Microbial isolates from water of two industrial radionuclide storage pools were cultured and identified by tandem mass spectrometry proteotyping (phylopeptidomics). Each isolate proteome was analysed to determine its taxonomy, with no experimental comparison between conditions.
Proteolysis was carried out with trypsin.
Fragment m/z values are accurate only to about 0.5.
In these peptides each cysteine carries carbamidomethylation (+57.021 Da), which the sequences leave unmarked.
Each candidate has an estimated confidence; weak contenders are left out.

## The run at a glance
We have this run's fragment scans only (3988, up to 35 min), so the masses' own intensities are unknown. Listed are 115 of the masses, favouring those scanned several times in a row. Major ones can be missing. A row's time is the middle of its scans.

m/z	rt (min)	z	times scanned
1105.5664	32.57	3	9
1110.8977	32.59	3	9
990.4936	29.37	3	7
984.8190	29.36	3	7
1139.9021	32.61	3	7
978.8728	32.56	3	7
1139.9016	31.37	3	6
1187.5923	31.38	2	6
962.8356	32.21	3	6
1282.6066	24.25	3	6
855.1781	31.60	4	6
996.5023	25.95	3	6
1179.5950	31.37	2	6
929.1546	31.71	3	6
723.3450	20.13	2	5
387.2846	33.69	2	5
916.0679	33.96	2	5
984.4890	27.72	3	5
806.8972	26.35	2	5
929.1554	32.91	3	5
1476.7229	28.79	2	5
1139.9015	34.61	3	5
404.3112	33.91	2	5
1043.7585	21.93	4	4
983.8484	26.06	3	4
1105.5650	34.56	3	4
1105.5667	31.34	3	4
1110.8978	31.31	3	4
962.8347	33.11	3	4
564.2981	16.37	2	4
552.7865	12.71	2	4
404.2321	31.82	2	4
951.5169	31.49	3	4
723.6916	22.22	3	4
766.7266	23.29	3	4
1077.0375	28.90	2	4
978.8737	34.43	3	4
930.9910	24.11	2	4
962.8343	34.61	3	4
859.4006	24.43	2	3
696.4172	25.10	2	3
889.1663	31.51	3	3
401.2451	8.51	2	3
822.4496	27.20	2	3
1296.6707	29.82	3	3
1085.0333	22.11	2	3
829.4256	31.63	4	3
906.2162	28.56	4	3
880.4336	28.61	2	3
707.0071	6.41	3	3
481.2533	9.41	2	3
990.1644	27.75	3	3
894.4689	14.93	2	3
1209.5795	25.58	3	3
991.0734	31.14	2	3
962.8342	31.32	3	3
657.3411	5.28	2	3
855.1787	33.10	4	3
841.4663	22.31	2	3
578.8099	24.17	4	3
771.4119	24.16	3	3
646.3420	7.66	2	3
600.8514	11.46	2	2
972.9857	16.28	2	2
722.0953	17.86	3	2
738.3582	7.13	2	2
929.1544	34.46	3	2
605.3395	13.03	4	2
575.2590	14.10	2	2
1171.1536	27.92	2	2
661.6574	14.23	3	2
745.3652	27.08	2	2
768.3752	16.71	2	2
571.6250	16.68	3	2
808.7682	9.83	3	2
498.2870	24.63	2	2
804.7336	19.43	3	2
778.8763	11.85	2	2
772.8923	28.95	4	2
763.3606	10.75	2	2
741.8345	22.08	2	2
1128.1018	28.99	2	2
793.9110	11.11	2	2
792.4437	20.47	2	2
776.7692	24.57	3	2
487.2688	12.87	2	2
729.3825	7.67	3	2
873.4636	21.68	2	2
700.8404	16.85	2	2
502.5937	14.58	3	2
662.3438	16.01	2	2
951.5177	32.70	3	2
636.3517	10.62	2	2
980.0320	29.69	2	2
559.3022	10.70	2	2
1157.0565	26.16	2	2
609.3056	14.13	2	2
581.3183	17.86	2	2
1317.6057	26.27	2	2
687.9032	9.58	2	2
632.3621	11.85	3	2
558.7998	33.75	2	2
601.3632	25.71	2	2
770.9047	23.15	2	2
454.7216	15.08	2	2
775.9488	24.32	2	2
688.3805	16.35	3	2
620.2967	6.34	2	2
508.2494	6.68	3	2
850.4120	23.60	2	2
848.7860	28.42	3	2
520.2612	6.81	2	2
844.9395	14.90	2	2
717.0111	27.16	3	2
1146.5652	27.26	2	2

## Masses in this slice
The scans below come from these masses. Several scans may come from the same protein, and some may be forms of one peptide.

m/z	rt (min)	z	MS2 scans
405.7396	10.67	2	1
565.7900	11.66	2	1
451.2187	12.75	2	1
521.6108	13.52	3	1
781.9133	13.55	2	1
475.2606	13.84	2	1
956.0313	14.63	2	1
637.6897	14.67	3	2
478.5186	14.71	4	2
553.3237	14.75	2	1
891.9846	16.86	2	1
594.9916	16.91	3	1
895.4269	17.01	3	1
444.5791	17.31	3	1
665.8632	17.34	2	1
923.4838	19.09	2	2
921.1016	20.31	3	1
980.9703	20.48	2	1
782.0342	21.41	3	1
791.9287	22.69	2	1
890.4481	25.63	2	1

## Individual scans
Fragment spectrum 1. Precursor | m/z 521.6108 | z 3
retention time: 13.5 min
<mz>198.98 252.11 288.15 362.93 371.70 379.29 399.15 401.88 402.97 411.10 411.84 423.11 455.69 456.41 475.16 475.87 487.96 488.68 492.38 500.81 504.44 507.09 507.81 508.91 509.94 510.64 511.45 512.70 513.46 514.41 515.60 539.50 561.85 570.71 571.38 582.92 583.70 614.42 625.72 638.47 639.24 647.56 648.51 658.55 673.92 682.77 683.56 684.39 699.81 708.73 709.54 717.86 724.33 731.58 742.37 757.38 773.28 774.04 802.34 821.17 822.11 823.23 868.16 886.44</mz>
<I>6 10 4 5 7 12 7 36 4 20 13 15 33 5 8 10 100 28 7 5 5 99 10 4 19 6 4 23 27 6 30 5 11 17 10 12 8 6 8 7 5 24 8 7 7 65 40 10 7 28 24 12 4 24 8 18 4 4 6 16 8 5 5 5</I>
First choice: TPAESKKPWDYLK
Est. probability: 0.99
Not ruled out: none
Source protein: ABC transporter substrate-binding protein (DEE74_25685, A0A2P4RG37, Ralstonia pickettii)
Peak identities: b2 = 198.98 | b3-H2O = 252.11 | b7^2+ = 371.70 | b4 = 399.15 | y6^2+ or b8-H2O^2+ = 411.10 | y3 = 423.11 | y11^3+ = 455.69 | y12^3+ = 487.96 | b9^2+ = 513.46 | prec-H2O^3+ = 515.60 | y8^2+ = 539.50 | b10-H2O^2+ = 561.85 | b10^2+ = 570.71 | y9^2+ = 582.92 | b6 = 614.42 | y10^2+ = 647.56 | y11^2+ = 682.77 | b12^2+ = 708.73 | y5 = 724.33 | y12^2+ = 731.58 | b7 = 742.37

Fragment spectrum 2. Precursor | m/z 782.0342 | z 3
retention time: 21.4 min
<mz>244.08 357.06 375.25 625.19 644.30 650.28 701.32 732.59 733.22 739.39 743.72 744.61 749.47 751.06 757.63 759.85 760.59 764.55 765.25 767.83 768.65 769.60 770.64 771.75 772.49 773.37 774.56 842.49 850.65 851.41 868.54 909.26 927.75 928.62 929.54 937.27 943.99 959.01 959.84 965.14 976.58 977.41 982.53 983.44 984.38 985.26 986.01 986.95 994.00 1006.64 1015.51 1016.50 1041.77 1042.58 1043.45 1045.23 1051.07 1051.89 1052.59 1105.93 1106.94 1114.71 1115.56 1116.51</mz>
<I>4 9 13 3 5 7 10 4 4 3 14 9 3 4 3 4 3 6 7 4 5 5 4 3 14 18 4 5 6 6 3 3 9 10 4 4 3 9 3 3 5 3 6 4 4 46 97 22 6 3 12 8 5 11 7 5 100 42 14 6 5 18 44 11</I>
First choice: DKMPGDQTGDGFMNVWHIAKP
Est. probability: 0.99
Not ruled out: none
Source protein: ATP-binding protein (DEE74_14155, A0A1C0XEU8, Ralstonia pickettii)
Peak identities: b3-H2O = 357.06 | b3 = 375.25 | b6 = 644.30 | y11^2+ = 650.28 | y19^3+ or b19^3+ = 701.32 | y20^3+ or b20^3+ = 743.72 | b7 = 772.49 | b17^2+ = 959.01 | y18^2+ = 985.26 | b18^2+ = 1015.51 | y19^2+ or b19^2+ = 1051.07

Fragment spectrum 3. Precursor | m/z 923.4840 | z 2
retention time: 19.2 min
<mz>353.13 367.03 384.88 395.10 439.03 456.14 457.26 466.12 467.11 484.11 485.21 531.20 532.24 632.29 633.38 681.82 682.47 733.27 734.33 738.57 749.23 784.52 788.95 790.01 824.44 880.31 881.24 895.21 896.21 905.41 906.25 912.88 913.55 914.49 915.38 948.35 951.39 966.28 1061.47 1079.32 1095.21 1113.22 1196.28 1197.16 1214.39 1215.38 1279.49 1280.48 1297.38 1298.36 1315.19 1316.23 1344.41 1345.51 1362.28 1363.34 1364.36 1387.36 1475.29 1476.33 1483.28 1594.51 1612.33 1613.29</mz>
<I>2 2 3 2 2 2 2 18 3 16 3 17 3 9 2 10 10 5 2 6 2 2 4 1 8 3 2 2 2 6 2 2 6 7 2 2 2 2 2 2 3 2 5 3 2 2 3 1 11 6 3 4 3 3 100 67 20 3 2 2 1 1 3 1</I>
First choice: VVATIPGEQAFTTPAESK
Est. probability: 0.99
Not ruled out: none
Source protein: ABC transporter substrate-binding protein (DEE74_25685, A0A2P4RG37, Ralstonia pickettii)
Peak identities: a5 = 456.14 | b5-H2O = 466.12 | b5-H2O iso1 = 467.11 | b5 = 484.11 | b5 iso1 = 485.21 | y5 = 531.20 | y5 iso1 = 532.24 | y6 = 632.29 | y13^2+ = 681.82 | y7 = 733.27 | y7 iso1 = 734.33 | y14^2+ = 738.57 | y15^2+ = 788.95 | y16^2+ = 824.44 | y8 = 880.31 | y8 iso1 = 881.24 | prec-H2O^2+ = 914.49 | b10 = 966.28 | b12 = 1214.39 | b12 iso1 = 1215.38 | b13-H2O = 1297.38 | b13-H2O iso1 = 1298.36 | y13-H2O = 1344.41 | y13 = 1362.28 | y13 iso1 = 1363.34

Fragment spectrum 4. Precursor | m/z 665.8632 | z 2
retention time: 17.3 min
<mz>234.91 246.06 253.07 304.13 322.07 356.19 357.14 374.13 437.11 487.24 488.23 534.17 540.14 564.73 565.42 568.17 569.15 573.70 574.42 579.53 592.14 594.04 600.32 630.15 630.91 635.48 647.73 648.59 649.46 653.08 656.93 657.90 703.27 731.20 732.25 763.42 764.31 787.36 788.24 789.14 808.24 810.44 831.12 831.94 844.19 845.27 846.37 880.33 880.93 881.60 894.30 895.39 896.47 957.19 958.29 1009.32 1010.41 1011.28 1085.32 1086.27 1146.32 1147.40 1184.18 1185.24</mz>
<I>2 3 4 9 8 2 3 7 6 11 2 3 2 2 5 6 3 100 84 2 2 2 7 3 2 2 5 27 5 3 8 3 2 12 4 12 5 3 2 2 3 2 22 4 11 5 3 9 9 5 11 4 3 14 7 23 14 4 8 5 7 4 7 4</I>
First choice: AIHDMYLLQVK
Est. probability: 0.99
Not ruled out: none
Source protein: ABC transporter substrate-binding protein (DEE74_25685, A0A2P4RG37, Ralstonia pickettii)
Peak identities: y2 = 246.06 | b3-H2O = 304.13 | b3 = 322.07 | y3-H2O = 356.19 | y3-NH3 = 357.14 | y3 = 374.13 | b4 = 437.11 | y4 = 487.24 | y4 iso1 = 488.23 | a5 = 540.14 | b5 = 568.17 | y9^2+ = 573.70 | y5 = 600.32 | prec-H2O^2+ = 656.93 | b6 = 731.20 | b6 iso1 = 732.25 | y6 = 763.42 | y6 iso1 = 764.31 | b7 = 844.19 | b7 iso1 = 845.27 | y7 = 894.30 | y7 iso1 = 895.39 | b8 = 957.19 | b8 iso1 = 958.29 | y8 = 1009.32 | y8 iso1 = 1010.41 | b9 = 1085.32 | b9 iso1 = 1086.27

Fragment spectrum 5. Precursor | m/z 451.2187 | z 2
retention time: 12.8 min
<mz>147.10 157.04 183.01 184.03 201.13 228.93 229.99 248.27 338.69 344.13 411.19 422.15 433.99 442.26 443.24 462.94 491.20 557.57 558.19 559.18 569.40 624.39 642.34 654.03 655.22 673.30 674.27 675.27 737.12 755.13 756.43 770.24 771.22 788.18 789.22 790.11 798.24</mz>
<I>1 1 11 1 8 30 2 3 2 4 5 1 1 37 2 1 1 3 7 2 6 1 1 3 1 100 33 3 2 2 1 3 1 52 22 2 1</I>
First choice: IDDFYTK
Est. probability: 0.99
Not ruled out: none
Source protein: ABC transporter substrate-binding protein (DEE74_25685, A0A2P4RG37, Ralstonia pickettii)
Peak identities: a2 = 201.13 | b2 = 228.93 | y2 = 248.27 | b3 = 344.13 | y3 = 411.19 | prec-H2O^2+ = 442.26 | y4 = 558.19 | y4 iso1 = 559.18 | b5 = 654.03 | y5 = 673.30 | y5 iso1 = 674.27 | b6-H2O = 737.12 | y6-H2O = 770.24 | y6 = 788.18 | y6 iso1 = 789.22

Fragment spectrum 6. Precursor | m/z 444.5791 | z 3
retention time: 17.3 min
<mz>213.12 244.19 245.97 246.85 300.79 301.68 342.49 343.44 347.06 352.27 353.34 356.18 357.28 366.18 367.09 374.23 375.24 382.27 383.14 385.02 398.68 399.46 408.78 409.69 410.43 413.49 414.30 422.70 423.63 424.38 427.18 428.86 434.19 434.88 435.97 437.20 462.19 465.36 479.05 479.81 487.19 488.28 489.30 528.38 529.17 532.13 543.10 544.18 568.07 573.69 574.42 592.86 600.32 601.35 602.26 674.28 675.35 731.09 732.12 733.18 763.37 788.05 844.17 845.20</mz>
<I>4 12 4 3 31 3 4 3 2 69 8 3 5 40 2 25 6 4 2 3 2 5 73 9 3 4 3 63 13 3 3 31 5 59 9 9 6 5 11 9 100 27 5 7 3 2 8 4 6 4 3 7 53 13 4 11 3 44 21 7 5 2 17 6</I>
First choice: AIHDMYLLQVK isolated at M+1
Est. probability: 0.99
Not ruled out: none
Source protein: ABC transporter substrate-binding protein (DEE74_25685, A0A2P4RG37, Ralstonia pickettii)
Peak identities: y4^2+ = 244.19 | y2 = 245.97 | y5^2+ = 300.79 | b6^2+ = 366.18 | y3 = 374.23 | y3 iso1 = 375.24 | y6^2+ = 382.27 | b7^2+ = 422.70 | b4 = 437.20 | b8^2+ = 479.05 | y4 = 487.19 | y4 iso1 = 488.28 | b5 = 568.07 | y9^2+ = 573.69 | b10^2+ = 592.86 | y5 = 600.32 | y5 iso1 = 601.35 | b6 = 731.09 | b6 iso1 = 732.12 | y6 = 763.37 | b7 = 844.17 | b7 iso1 = 845.20

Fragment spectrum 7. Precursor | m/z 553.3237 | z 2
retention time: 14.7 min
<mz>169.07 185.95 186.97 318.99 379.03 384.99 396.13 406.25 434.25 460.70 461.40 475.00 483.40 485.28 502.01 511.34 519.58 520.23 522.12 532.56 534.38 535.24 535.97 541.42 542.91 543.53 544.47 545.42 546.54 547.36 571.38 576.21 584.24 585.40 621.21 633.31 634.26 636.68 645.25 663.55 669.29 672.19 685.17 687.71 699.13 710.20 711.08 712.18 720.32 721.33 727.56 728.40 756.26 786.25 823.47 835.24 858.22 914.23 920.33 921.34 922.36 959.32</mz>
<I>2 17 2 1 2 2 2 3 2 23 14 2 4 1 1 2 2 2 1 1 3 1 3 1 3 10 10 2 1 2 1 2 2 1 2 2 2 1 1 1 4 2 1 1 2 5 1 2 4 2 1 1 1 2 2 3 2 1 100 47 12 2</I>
First choice: GKPLYLWTK
Est. probability: 0.99
Not ruled out: none
Source protein: ATP-binding protein (DEE74_14155, A0A1C0XEU8, Ralstonia pickettii)
Peak identities: b2 = 185.95 | b4 = 396.13 | y7^2+ = 460.70 | prec-H2O^2+ = 544.47 | b6 = 672.19 | y5 = 710.20 | y5 iso1 = 711.08 | y7 = 920.33 | y7 iso1 = 921.34

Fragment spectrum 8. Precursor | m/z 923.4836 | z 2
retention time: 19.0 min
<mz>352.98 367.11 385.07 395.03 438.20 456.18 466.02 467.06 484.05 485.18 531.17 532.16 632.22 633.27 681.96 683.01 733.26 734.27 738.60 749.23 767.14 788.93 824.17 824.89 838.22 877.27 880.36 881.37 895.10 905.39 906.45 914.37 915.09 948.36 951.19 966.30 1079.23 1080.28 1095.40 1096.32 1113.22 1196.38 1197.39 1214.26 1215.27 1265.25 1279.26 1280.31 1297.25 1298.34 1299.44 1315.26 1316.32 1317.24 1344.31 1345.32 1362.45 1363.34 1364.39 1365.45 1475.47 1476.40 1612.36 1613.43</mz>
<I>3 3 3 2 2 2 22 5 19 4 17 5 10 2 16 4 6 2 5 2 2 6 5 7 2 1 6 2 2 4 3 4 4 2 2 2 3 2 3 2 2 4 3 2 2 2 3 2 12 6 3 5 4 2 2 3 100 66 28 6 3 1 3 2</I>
The same precursor as scan 3 and at about the same time. Shared peaks include that scan's b5, y5, y6, y7, y8, y13, y13^2+ and y15^2+.
First choice: VVATIPGEQAFTTPAESK
Est. probability: 0.99
Not ruled out: none
Source protein: ABC transporter substrate-binding protein (DEE74_25685, A0A2P4RG37, Ralstonia pickettii)
Peak identities: b4-H2O = 352.98 | a5 = 456.18 | b5-H2O = 466.02 | b5-H2O iso1 = 467.06 | b5 = 484.05 | b5 iso1 = 485.18 | y5 = 531.17 | y5 iso1 = 532.16 | y6 = 632.22 | y13^2+ = 681.96 | y7 = 733.26 | y7 iso1 = 734.27 | y15^2+ = 788.93 | y8 = 880.36 | y8 iso1 = 881.37 | prec-H2O^2+ = 914.37 | b11-H2O = 1095.40 | b11-H2O iso1 = 1096.32 | y13 = 1362.45 | y13 iso1 = 1363.34

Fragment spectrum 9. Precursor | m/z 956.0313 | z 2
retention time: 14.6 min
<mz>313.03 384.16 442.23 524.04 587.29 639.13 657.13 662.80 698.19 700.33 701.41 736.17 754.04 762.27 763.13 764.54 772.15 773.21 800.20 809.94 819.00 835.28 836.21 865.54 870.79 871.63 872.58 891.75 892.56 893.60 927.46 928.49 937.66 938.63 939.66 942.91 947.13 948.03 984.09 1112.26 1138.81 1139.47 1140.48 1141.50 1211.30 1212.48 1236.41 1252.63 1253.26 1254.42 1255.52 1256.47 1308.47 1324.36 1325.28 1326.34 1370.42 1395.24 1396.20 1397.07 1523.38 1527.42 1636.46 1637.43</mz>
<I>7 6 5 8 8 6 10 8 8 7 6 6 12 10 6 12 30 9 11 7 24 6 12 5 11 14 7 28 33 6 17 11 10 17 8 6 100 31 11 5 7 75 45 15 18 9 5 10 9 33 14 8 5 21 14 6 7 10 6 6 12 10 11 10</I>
First choice: AVAAAGTDDPDKVIAQLKK
Est. probability: 0.99
Not ruled out: none
Source protein: ABC transporter substrate-binding protein (DEE74_25685, A0A2P4RG37, Ralstonia pickettii)
Peak identities: b4 = 313.03 | b5 = 384.16 | b7-H2O = 524.04 | y5 = 587.29 | b8-H2O = 639.13 | b8 = 657.13 | b14^2+ = 662.80 | b15^2+ = 698.19 | y6 = 700.33 | b9-H2O = 754.04 | b16^2+ = 762.27 | y14^2+ = 764.54 | b9 = 772.15 | b9 iso1 = 773.21 | y15^2+ = 800.20 | b17^2+ = 819.00 | y16^2+ = 835.28 | y17^2+ = 870.79 | y8 = 927.46 | y8 iso1 = 928.49 | prec-H2O^2+ = 947.13 | b11 = 984.09 | b12 = 1112.26 | y10 = 1139.47 | y10 iso1 = 1140.48 | b13 = 1211.30 | b13 iso1 = 1212.48 | y11-H2O = 1236.41 | y11 = 1254.42 | y11 iso1 = 1255.52 | b14 = 1324.36 | b14 iso1 = 1325.28 | b15 = 1395.24 | b15 iso1 = 1396.20 | b16 = 1523.38 | y14 = 1527.42 | b17 = 1636.46 | b17 iso1 = 1637.43

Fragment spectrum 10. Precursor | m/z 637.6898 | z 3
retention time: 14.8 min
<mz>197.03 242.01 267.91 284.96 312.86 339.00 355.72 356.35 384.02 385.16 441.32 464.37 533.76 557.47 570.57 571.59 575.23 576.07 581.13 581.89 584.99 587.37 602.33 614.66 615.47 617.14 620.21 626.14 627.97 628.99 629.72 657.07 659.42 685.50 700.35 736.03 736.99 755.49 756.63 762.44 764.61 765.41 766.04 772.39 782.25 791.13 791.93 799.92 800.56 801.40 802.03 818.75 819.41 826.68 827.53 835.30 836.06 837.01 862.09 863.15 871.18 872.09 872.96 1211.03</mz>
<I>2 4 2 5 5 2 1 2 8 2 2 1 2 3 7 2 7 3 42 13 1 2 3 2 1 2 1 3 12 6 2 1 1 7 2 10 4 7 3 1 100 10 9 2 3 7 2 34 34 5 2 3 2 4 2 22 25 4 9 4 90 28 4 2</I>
The same neutral mass as scan 9, at another charge and at about the same time. Recurring here: that scan's b4, b5, b17^2+, y14^2+, y15^2+, y16^2+ and y17^2+.
First choice: AVAAAGTDDPDKVIAQLKK
Est. probability: 0.99
Not ruled out: none
Source protein: ABC transporter substrate-binding protein (DEE74_25685, A0A2P4RG37, Ralstonia pickettii)
Peak identities: b3 = 242.01 | b4 = 312.86 | b5 = 384.02 | b5 iso1 = 385.16 | y15^3+ = 533.76 | y17^3+ = 581.13 | y11^2+ = 627.97 | y12^2+ = 685.50 | y13^2+ = 736.03 | y14^2+ = 764.61 | y15^2+ = 799.92 | b17^2+ = 818.75 | y16^2+ = 835.30 | y17-H2O^2+ = 862.09 | y17^2+ = 871.18

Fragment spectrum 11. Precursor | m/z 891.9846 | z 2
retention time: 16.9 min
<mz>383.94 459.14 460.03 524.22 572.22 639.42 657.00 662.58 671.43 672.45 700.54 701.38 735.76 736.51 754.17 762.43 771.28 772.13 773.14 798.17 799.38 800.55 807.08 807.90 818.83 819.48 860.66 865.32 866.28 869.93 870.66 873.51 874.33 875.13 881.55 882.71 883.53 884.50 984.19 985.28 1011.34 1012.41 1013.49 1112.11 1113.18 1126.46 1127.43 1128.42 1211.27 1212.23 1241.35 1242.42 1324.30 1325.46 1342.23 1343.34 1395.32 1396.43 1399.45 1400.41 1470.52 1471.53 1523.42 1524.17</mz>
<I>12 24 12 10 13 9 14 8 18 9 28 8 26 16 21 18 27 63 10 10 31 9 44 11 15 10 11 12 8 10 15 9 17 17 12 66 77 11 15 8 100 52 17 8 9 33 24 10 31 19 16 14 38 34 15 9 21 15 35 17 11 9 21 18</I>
Against scan 10, the neutral mass is about 128.09 Da lighter. Recurring here: scan 10's b5. Moved by the same mass, divided by the ion's charge: scan 10's y15^2+ to 735.76 (y14^2+ here), y16^2+ to 771.28 (y15^2+ here), y17^2+ to 807.08 (y16^2+ here).
First choice: AVAAAGTDDPDKVIAQLK
Est. probability: 0.99
Not ruled out: none
Source protein: ABC transporter substrate-binding protein (DEE74_25685, A0A2P4RG37, Ralstonia pickettii)
Peak identities: b5 = 383.94 | y4 = 459.14 | y5 = 572.22 | b8 = 657.00 | y14^2+ = 735.76 | b9-H2O = 754.17 | y15^2+ = 771.28 | b9 = 772.13 | b9 iso1 = 773.14 | y7 = 799.38 | y7 iso1 = 800.55 | y16^2+ = 807.08 | prec-H2O^2+ = 882.71 | b11 = 984.19 | b11 iso1 = 985.28 | y9 = 1011.34 | y9 iso1 = 1012.41 | b12 = 1112.11 | y10 = 1126.46 | y10 iso1 = 1127.43 | b13 = 1211.27 | b13 iso1 = 1212.23 | y11 = 1241.35 | y11 iso1 = 1242.42 | b14 = 1324.30 | b14 iso1 = 1325.46 | b15 = 1395.32 | b15 iso1 = 1396.43 | y13 = 1399.45 | y13 iso1 = 1400.41 | y14 = 1470.52 | y14 iso1 = 1471.53 | b16 = 1523.42

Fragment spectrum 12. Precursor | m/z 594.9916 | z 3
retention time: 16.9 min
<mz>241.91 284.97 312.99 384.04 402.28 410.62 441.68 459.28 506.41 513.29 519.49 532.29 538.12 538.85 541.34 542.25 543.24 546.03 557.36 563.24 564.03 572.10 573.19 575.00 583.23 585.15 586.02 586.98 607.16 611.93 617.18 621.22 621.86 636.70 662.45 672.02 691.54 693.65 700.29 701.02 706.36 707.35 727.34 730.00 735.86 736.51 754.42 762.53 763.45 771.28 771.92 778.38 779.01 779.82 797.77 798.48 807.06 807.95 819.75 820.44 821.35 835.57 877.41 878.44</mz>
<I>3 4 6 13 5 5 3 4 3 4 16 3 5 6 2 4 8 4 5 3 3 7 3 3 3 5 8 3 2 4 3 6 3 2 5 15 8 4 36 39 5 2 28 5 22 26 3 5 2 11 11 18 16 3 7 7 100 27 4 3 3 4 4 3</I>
Same neutral mass as scan 11, in a different charge state and at about the same time. The peaks in common include that scan's b5, y5, y14^2+, y15^2+ and y16^2+.
First choice: AVAAAGTDDPDKVIAQLK
Est. probability: 0.99
Not ruled out: none
Source protein: ABC transporter substrate-binding protein (DEE74_25685, A0A2P4RG37, Ralstonia pickettii)
Peak identities: b4 = 312.99 | b5 = 384.04 | b7 = 542.25 | y5 = 572.10 | y5 iso1 = 573.19 | y12^2+ = 672.02 | y13^2+ = 700.29 | y14-NH3^2+ or y14-H2O^2+ = 727.34 | y14^2+ = 735.86 | y15^2+ = 771.28 | y16^2+ = 807.06

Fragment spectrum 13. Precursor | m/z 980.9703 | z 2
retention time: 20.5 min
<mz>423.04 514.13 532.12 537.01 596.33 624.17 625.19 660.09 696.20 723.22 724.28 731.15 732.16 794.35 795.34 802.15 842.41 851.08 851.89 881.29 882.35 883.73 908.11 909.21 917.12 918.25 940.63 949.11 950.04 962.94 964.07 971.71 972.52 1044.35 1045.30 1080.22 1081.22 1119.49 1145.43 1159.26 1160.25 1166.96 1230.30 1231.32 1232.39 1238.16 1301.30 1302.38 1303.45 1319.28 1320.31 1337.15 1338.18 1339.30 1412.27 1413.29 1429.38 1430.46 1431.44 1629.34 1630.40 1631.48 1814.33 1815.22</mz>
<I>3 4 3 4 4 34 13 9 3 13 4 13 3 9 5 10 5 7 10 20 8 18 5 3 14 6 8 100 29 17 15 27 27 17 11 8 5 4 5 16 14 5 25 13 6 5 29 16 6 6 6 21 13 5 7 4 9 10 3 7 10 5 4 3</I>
First choice: M[+15.9949]PSSLQAADYSAVSNYIK
Est. probability: 0.99
Not ruled out: none
Source protein: ABC transporter substrate-binding protein (DEE74_25685, A0A2P4RG37, Ralstonia pickettii)
Peak identities: y3 = 423.04 | b5 = 532.12 | y4 = 537.01 | y5 = 624.17 | y5 iso1 = 625.19 | b6 = 660.09 | y6 = 723.22 | y6 iso1 = 724.28 | b7 = 731.15 | b7 iso1 = 732.16 | y7 = 794.35 | y7 iso1 = 795.34 | b8 = 802.15 | y8 = 881.29 | y8 iso1 = 882.35 | b9 = 917.12 | b9 iso1 = 918.25 | prec-H2O^2+ = 971.71 | y9 = 1044.35 | y9 iso1 = 1045.30 | b10 = 1080.22 | b10 iso1 = 1081.22 | y10 = 1159.26 | y10 iso1 = 1160.25 | y11 = 1230.30 | y11 iso1 = 1231.32 | b12 = 1238.16 | y12 = 1301.30 | y12 iso1 = 1302.38 | b13-H2O = 1319.28 | b13 = 1337.15 | b13 iso1 = 1338.18 | y13 = 1429.38

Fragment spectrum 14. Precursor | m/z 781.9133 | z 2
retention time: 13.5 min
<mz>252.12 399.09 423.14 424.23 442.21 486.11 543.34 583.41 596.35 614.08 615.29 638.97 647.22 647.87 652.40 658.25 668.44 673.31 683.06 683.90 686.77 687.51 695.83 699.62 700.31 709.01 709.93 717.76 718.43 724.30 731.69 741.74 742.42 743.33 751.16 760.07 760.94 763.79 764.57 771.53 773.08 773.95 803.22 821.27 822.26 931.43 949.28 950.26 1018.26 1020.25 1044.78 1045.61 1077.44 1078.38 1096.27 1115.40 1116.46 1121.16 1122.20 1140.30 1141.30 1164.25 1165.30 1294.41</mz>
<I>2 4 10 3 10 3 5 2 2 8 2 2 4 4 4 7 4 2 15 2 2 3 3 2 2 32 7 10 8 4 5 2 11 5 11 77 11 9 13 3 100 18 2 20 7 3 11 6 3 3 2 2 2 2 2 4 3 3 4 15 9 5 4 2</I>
Same neutral mass as scan 1, at another charge and at about the same time. Shared peaks include scan 1's b4, b6, b7, b12^2+, y3, y10^2+ and y11^2+.
First choice: TPAESKKPWDYLK
Est. probability: 0.99
Not ruled out: none
Source protein: ABC transporter substrate-binding protein (DEE74_25685, A0A2P4RG37, Ralstonia pickettii)
Peak identities: b3-H2O = 252.12 | b4 = 399.09 | y3 = 423.14 | y3 iso1 = 424.23 | b5 = 486.11 | b6 = 614.08 | y10^2+ = 647.22 | y11^2+ = 683.06 | b12^2+ = 709.01 | b7 = 742.42 | b7 iso1 = 743.33 | prec-H2O^2+ = 773.08 | y6-H2O = 803.22 | y6 = 821.27 | y7-H2O = 931.43 | y7 = 949.28 | y7 iso1 = 950.26 | y8 = 1077.44 | b10 = 1140.30 | b10 iso1 = 1141.30

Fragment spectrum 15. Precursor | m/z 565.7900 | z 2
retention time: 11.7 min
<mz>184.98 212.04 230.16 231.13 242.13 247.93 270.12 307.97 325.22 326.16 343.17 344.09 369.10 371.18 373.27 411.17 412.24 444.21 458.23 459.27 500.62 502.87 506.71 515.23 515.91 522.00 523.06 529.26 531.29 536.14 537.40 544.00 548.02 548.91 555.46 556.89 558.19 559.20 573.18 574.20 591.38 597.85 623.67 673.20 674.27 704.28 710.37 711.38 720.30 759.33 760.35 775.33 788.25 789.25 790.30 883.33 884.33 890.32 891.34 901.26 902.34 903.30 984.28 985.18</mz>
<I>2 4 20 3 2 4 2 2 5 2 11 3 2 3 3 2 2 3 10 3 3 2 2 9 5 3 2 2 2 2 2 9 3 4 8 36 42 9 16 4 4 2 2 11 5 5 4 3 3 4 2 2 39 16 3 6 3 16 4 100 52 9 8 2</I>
Relative to scan 5, the neutral mass is about 229.14 Da heavier. Shared peaks include scan 5's y2, y3, y4, y5 and y6. Shifted by that mass: scan 5's b2 to 458.23 (b4 here), b3 to 573.18 (b5 here).
First choice: TKIDDFYTK
Est. probability: 0.99
Not ruled out: none
Source protein: ABC transporter substrate-binding protein (DEE74_25685, A0A2P4RG37, Ralstonia pickettii)
Peak identities: b2-H2O = 212.04 | b2 = 230.16 | y2 = 247.93 | b3-H2O = 325.22 | b3 = 343.17 | y3 = 411.17 | b4 = 458.23 | b4 iso1 = 459.27 | y8^2+ = 515.23 | prec-H2O^2+ = 556.89 | y4 = 558.19 | y4 iso1 = 559.20 | b5 = 573.18 | b5 iso1 = 574.20 | y5 = 673.20 | y5 iso1 = 674.27 | b6 = 720.30 | y6 = 788.25 | y6 iso1 = 789.25 | y7 = 901.26 | y7 iso1 = 902.34 | b8 = 984.28 | b8 iso1 = 985.18

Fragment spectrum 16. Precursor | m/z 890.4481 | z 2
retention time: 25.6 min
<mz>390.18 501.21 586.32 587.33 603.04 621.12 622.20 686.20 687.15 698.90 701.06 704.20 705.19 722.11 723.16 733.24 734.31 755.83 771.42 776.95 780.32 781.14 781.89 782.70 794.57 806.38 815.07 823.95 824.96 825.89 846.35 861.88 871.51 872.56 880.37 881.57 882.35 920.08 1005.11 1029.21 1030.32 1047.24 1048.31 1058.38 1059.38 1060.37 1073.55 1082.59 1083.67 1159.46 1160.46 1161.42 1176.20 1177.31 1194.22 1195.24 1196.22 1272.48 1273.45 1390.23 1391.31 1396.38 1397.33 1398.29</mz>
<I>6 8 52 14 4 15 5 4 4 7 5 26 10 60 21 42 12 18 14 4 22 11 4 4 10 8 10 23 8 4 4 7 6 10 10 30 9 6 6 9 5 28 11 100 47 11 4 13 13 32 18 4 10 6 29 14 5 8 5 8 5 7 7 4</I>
First choice: DTYQLTPDIFPVSQR
Est. probability: 0.99
Not ruled out: none
Source protein: UDP-4-amino-4-deoxy-L-arabinose--oxoglutarate aminotransferase (arnB_1, A0ABN9I1H1, Ralstonia pickettii)
Peak identities: y3 = 390.18 | y5 = 586.32 | y5 iso1 = 587.33 | b5-H2O = 603.04 | b5 = 621.12 | b5 iso1 = 622.20 | b6-H2O = 704.20 | b6 = 722.11 | b6 iso1 = 723.16 | y6 = 733.24 | y6 iso1 = 734.31 | y14-H2O^2+ = 823.95 | y7 = 846.35 | prec-H2O^2+ = 881.57 | b9 = 1047.24 | b9 iso1 = 1048.31 | y9 = 1058.38 | y9 iso1 = 1059.38 | y10 = 1159.46 | y10 iso1 = 1160.46 | y11 = 1272.48

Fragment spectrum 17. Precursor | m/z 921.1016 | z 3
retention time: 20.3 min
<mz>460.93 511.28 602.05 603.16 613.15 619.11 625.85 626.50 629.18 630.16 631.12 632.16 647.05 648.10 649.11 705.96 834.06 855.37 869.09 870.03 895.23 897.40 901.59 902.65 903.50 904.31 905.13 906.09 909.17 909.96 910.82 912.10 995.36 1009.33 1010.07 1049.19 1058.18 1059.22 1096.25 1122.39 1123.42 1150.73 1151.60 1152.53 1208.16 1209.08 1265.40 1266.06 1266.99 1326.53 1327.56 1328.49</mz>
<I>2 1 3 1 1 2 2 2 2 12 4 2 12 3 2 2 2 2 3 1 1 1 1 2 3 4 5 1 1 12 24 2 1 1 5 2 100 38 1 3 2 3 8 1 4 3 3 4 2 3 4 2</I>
First choice: CADNWPPLAANDADKPSGDYTIITR
Est. probability: 0.99
Not ruled out: none
Source protein: ATP-binding protein (DEE74_14155, A0A1C0XEU8, Ralstonia pickettii)
Peak identities: b5-NH3 = 630.16 | b5-NH3 iso1 = 631.12 | b5 = 647.05 | b5 iso1 = 648.10 | y20^3+ = 705.96 | b17-H2O^2+ = 903.50 | y20^2+ = 1058.18 | y22^2+ = 1208.16

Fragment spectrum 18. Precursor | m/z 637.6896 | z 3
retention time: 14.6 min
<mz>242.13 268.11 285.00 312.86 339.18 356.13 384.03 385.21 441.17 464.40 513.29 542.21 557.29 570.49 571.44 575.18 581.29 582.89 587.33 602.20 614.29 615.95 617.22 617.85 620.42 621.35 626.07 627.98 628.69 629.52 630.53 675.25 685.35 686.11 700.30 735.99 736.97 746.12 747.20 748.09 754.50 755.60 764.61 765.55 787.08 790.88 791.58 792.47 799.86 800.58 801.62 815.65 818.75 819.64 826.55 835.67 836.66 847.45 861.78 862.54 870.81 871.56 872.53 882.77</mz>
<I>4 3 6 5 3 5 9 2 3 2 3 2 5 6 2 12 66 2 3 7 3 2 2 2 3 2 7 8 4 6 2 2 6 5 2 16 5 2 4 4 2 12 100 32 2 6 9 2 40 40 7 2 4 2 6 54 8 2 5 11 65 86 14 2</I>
Same precursor as scan 10 and at about the same time. Shared peaks include scan 10's y11^2+, y12^2+, y13^2+, y14^2+, y15^2+, y16^2+, y17^2+ and y17^3+.
First choice: AVAAAGTDDPDKVIAQLKK
Est. probability: 0.99
Not ruled out: none
Source protein: ABC transporter substrate-binding protein (DEE74_25685, A0A2P4RG37, Ralstonia pickettii)
Peak identities: b3 = 242.13 | b5 = 384.03 | b5 iso1 = 385.21 | b6 = 441.17 | y17-H2O^3+ = 575.18 | y17^3+ = 581.29 | y5 = 587.33 | y11^2+ = 627.98 | y12^2+ = 685.35 | y13^2+ = 735.99 | y14-H2O^2+ = 755.60 | y14^2+ = 764.61 | y15^2+ = 799.86 | y16^2+ = 835.67 | y17^2+ = 870.81

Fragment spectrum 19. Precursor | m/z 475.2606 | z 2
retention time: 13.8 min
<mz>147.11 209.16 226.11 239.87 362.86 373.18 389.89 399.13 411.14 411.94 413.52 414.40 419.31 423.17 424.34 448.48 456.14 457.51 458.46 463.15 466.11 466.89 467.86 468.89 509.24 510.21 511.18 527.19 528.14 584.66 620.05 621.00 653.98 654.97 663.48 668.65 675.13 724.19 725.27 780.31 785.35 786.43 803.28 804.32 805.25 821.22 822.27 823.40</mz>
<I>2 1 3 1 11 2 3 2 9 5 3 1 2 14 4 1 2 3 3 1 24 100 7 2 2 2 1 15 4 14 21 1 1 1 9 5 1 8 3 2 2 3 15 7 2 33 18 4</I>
Relative to scan 14, the neutral mass is about 613.31 Da lighter. Shared peaks include scan 14's y3 and y6. Shifted by that mass: that scan's b10 to 527.19 (b4 here).
First choice: KPWDYLK
Est. probability: 0.95
Not ruled out: none
Source protein: ABC transporter substrate-binding protein (DEE74_25685, A0A2P4RG37, Ralstonia pickettii)
Peak identities: y1 = 147.11 | b2 = 226.11 | y5^2+ = 362.86 | y6^2+ = 411.14 | y3 = 423.17 | y3 iso1 = 424.34 | prec-H2O^2+ = 466.11 | b4-NH3 = 510.21 | b4 = 527.19 | b4 iso1 = 528.14 | y5 = 724.19 | y5 iso1 = 725.27 | b6-H2O = 785.35 | b6-NH3 = 786.43 | b6 = 803.28 | y6 = 821.22 | y6 iso1 = 822.27

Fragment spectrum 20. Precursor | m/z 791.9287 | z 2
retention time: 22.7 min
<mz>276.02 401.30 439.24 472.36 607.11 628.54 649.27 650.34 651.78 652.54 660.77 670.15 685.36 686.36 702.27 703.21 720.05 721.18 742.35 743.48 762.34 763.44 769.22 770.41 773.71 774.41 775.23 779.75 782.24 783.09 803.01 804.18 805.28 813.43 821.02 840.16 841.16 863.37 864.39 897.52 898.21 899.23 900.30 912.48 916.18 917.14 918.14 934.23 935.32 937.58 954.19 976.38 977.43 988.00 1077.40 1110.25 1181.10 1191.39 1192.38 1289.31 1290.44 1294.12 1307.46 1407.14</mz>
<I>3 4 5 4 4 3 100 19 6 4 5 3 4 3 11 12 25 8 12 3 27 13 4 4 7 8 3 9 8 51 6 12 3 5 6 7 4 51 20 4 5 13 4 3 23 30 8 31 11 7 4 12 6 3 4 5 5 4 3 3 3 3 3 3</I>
First choice: VYENTLTLPLYTR
Est. probability: 0.99
Not ruled out: none
Source protein: UDP-4-amino-4-deoxy-L-arabinose--oxoglutarate aminotransferase (arnB_1, A0ABN9I1H1, Ralstonia pickettii)
Peak identities: y2 = 276.02 | y3 = 439.24 | b5 = 607.11 | y5 = 649.27 | y5 iso1 = 650.34 | y11^2+ = 660.77 | b6-H2O = 702.27 | b6-NH3 = 703.21 | b6 = 720.05 | b6 iso1 = 721.18 | y12^2+ = 742.35 | y6 = 762.34 | y6 iso1 = 763.44 | prec-H2O^2+ = 783.09 | b7-NH3 = 804.18 | b7-NH3 iso1 = 805.28 | y7 = 863.37 | y7 iso1 = 864.39 | b8-H2O = 916.18 | b8 = 934.23 | b8 iso1 = 935.32 | y8 = 976.38 | y8 iso1 = 977.43 | y9 = 1077.40 | y10 = 1191.39 | y10 iso1 = 1192.38 | b11-NH3 = 1290.44 | b11 = 1307.46

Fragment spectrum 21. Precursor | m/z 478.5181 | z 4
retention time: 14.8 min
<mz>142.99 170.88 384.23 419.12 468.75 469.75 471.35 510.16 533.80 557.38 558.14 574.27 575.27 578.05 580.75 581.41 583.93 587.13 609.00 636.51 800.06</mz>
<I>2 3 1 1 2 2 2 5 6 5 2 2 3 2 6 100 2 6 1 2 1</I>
First choice: AVAAAGTDDPDKVIAQLKK
Est. probability: 0.90
Not ruled out: none
Source protein: ABC transporter substrate-binding protein (DEE74_25685, A0A2P4RG37, Ralstonia pickettii)
Peak identities: b2 = 170.88 | y15^3+ = 533.80 | y17^3+ = 581.41 | y5 = 587.13

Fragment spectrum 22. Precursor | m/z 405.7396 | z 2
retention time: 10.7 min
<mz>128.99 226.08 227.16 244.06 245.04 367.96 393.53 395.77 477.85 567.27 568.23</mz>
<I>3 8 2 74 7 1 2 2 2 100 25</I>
First choice: ADGLIPPK
Est. probability: 0.75
Not ruled out: none
Source protein: Carboxymuconolactone decarboxylase (C0Q88_00180, A0A2N4TKF7, Ralstonia pickettii), if the peptide is right
Peak identities: y1-H2O = 128.99 | y2 or b3 = 244.06 | y5 or b6 = 567.27

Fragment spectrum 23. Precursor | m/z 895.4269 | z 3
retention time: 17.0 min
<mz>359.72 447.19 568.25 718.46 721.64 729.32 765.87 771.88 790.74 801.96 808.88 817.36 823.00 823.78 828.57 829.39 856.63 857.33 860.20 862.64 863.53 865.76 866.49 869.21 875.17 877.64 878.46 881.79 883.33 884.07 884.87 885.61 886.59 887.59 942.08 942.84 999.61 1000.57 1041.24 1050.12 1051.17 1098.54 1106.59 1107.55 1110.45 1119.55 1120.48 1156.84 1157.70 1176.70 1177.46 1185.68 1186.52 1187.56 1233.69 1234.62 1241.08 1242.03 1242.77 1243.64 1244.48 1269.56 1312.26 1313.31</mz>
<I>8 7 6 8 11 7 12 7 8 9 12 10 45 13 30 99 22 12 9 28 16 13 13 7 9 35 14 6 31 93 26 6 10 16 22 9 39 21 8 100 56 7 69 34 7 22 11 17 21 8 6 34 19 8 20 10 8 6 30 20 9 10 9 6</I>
First choice: VTNGTLTDEHGMALYTFDRDATAGK
Est. probability: 0.99
Not ruled out: none
Source protein: ATP-binding protein (DEE74_14155, A0A1C0XEU8, Ralstonia pickettii)
Peak identities: y7^2+ = 359.72 | y5 = 447.19 | b6-H2O = 568.25 | y7 = 718.46 | y22^3+ = 790.74 | y15^2+ = 808.88 | y24^3+ = 862.64 | y16^2+ = 877.64 | y17^2+ = 942.08 | y18^2+ = 999.61 | y19^2+ = 1050.12 | y20^2+ = 1106.59 | b20-H2O^2+ = 1110.45 | b20^2+ = 1119.55 | y22-H2O^2+ = 1176.70 | y22^2+ = 1185.68 | y23-H2O^2+ = 1233.69 | b23^2+ = 1241.08 | y23^2+ = 1242.77 | b24^2+ = 1269.56

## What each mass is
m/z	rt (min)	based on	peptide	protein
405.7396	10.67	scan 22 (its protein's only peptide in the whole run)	ADGLIPPK (uncertain)	Carboxymuconolactone decarboxylase (A0A2N4TKF7), if the peptide is right (rests on one peptide)
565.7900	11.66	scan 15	TKIDDFYTK	ABC transporter substrate-binding protein (A0A2P4RG37)
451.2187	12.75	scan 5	IDDFYTK	ABC transporter substrate-binding protein (A0A2P4RG37)
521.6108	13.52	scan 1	TPAESKKPWDYLK	ABC transporter substrate-binding protein (A0A2P4RG37)
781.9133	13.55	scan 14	TPAESKKPWDYLK	ABC transporter substrate-binding protein (A0A2P4RG37)
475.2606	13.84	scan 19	KPWDYLK	ABC transporter substrate-binding protein (A0A2P4RG37)
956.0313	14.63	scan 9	AVAAAGTDDPDKVIAQLKK	ABC transporter substrate-binding protein (A0A2P4RG37)
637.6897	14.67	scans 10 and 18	AVAAAGTDDPDKVIAQLKK	ABC transporter substrate-binding protein (A0A2P4RG37)
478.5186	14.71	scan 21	AVAAAGTDDPDKVIAQLKK	ABC transporter substrate-binding protein (A0A2P4RG37)
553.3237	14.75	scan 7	GKPLYLWTK	ATP-binding protein (A0A1C0XEU8)
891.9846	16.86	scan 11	AVAAAGTDDPDKVIAQLK	ABC transporter substrate-binding protein (A0A2P4RG37)
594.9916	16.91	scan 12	AVAAAGTDDPDKVIAQLK	ABC transporter substrate-binding protein (A0A2P4RG37)
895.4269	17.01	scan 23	VTNGTLTDEHGMALYTFDRDATAGK	ATP-binding protein (A0A1C0XEU8)
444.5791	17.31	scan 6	AIHDMYLLQVK isolated at M+1	ABC transporter substrate-binding protein (A0A2P4RG37)
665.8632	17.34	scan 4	AIHDMYLLQVK	ABC transporter substrate-binding protein (A0A2P4RG37)
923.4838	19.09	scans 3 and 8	VVATIPGEQAFTTPAESK	ABC transporter substrate-binding protein (A0A2P4RG37)
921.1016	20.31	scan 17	CADNWPPLAANDADKPSGDYTIITR	ATP-binding protein (A0A1C0XEU8)
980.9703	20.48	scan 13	M[+15.9949]PSSLQAADYSAVSNYIK	ABC transporter substrate-binding protein (A0A2P4RG37)
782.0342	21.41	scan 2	DKMPGDQTGDGFMNVWHIAKP	ATP-binding protein (A0A1C0XEU8)
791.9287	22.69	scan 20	VYENTLTLPLYTR	UDP-4-amino-4-deoxy-L-arabinose--oxoglutarate aminotransferase (A0ABN9I1H1)
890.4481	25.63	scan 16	DTYQLTPDIFPVSQR	UDP-4-amino-4-deoxy-L-arabinose--oxoglutarate aminotransferase (A0ABN9I1H1)

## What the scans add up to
- Scans 1, 3, 4, 5, 6, 8, 9, 10, 11, 12, 13, 14, 15, 18, 19 and 21: 9 peptides of ABC transporter substrate-binding protein (DEE74_25685, A0A2P4RG37, Ralstonia pickettii). These scans cover residues 301-346 and 355-396 of its 402 residues.
- Scans 2, 7, 17 and 23: 4 peptides of ATP-binding protein (DEE74_14155, A0A1C0XEU8, Ralstonia pickettii). These scans cover residues 47-71, 78-102 and 113-142 of its 142 residues.
- Scans 16 and 20: 2 peptides of UDP-4-amino-4-deoxy-L-arabinose--oxoglutarate aminotransferase (arnB_1, A0ABN9I1H1, Ralstonia pickettii). These scans cover residues 339-366 of its 384 residues.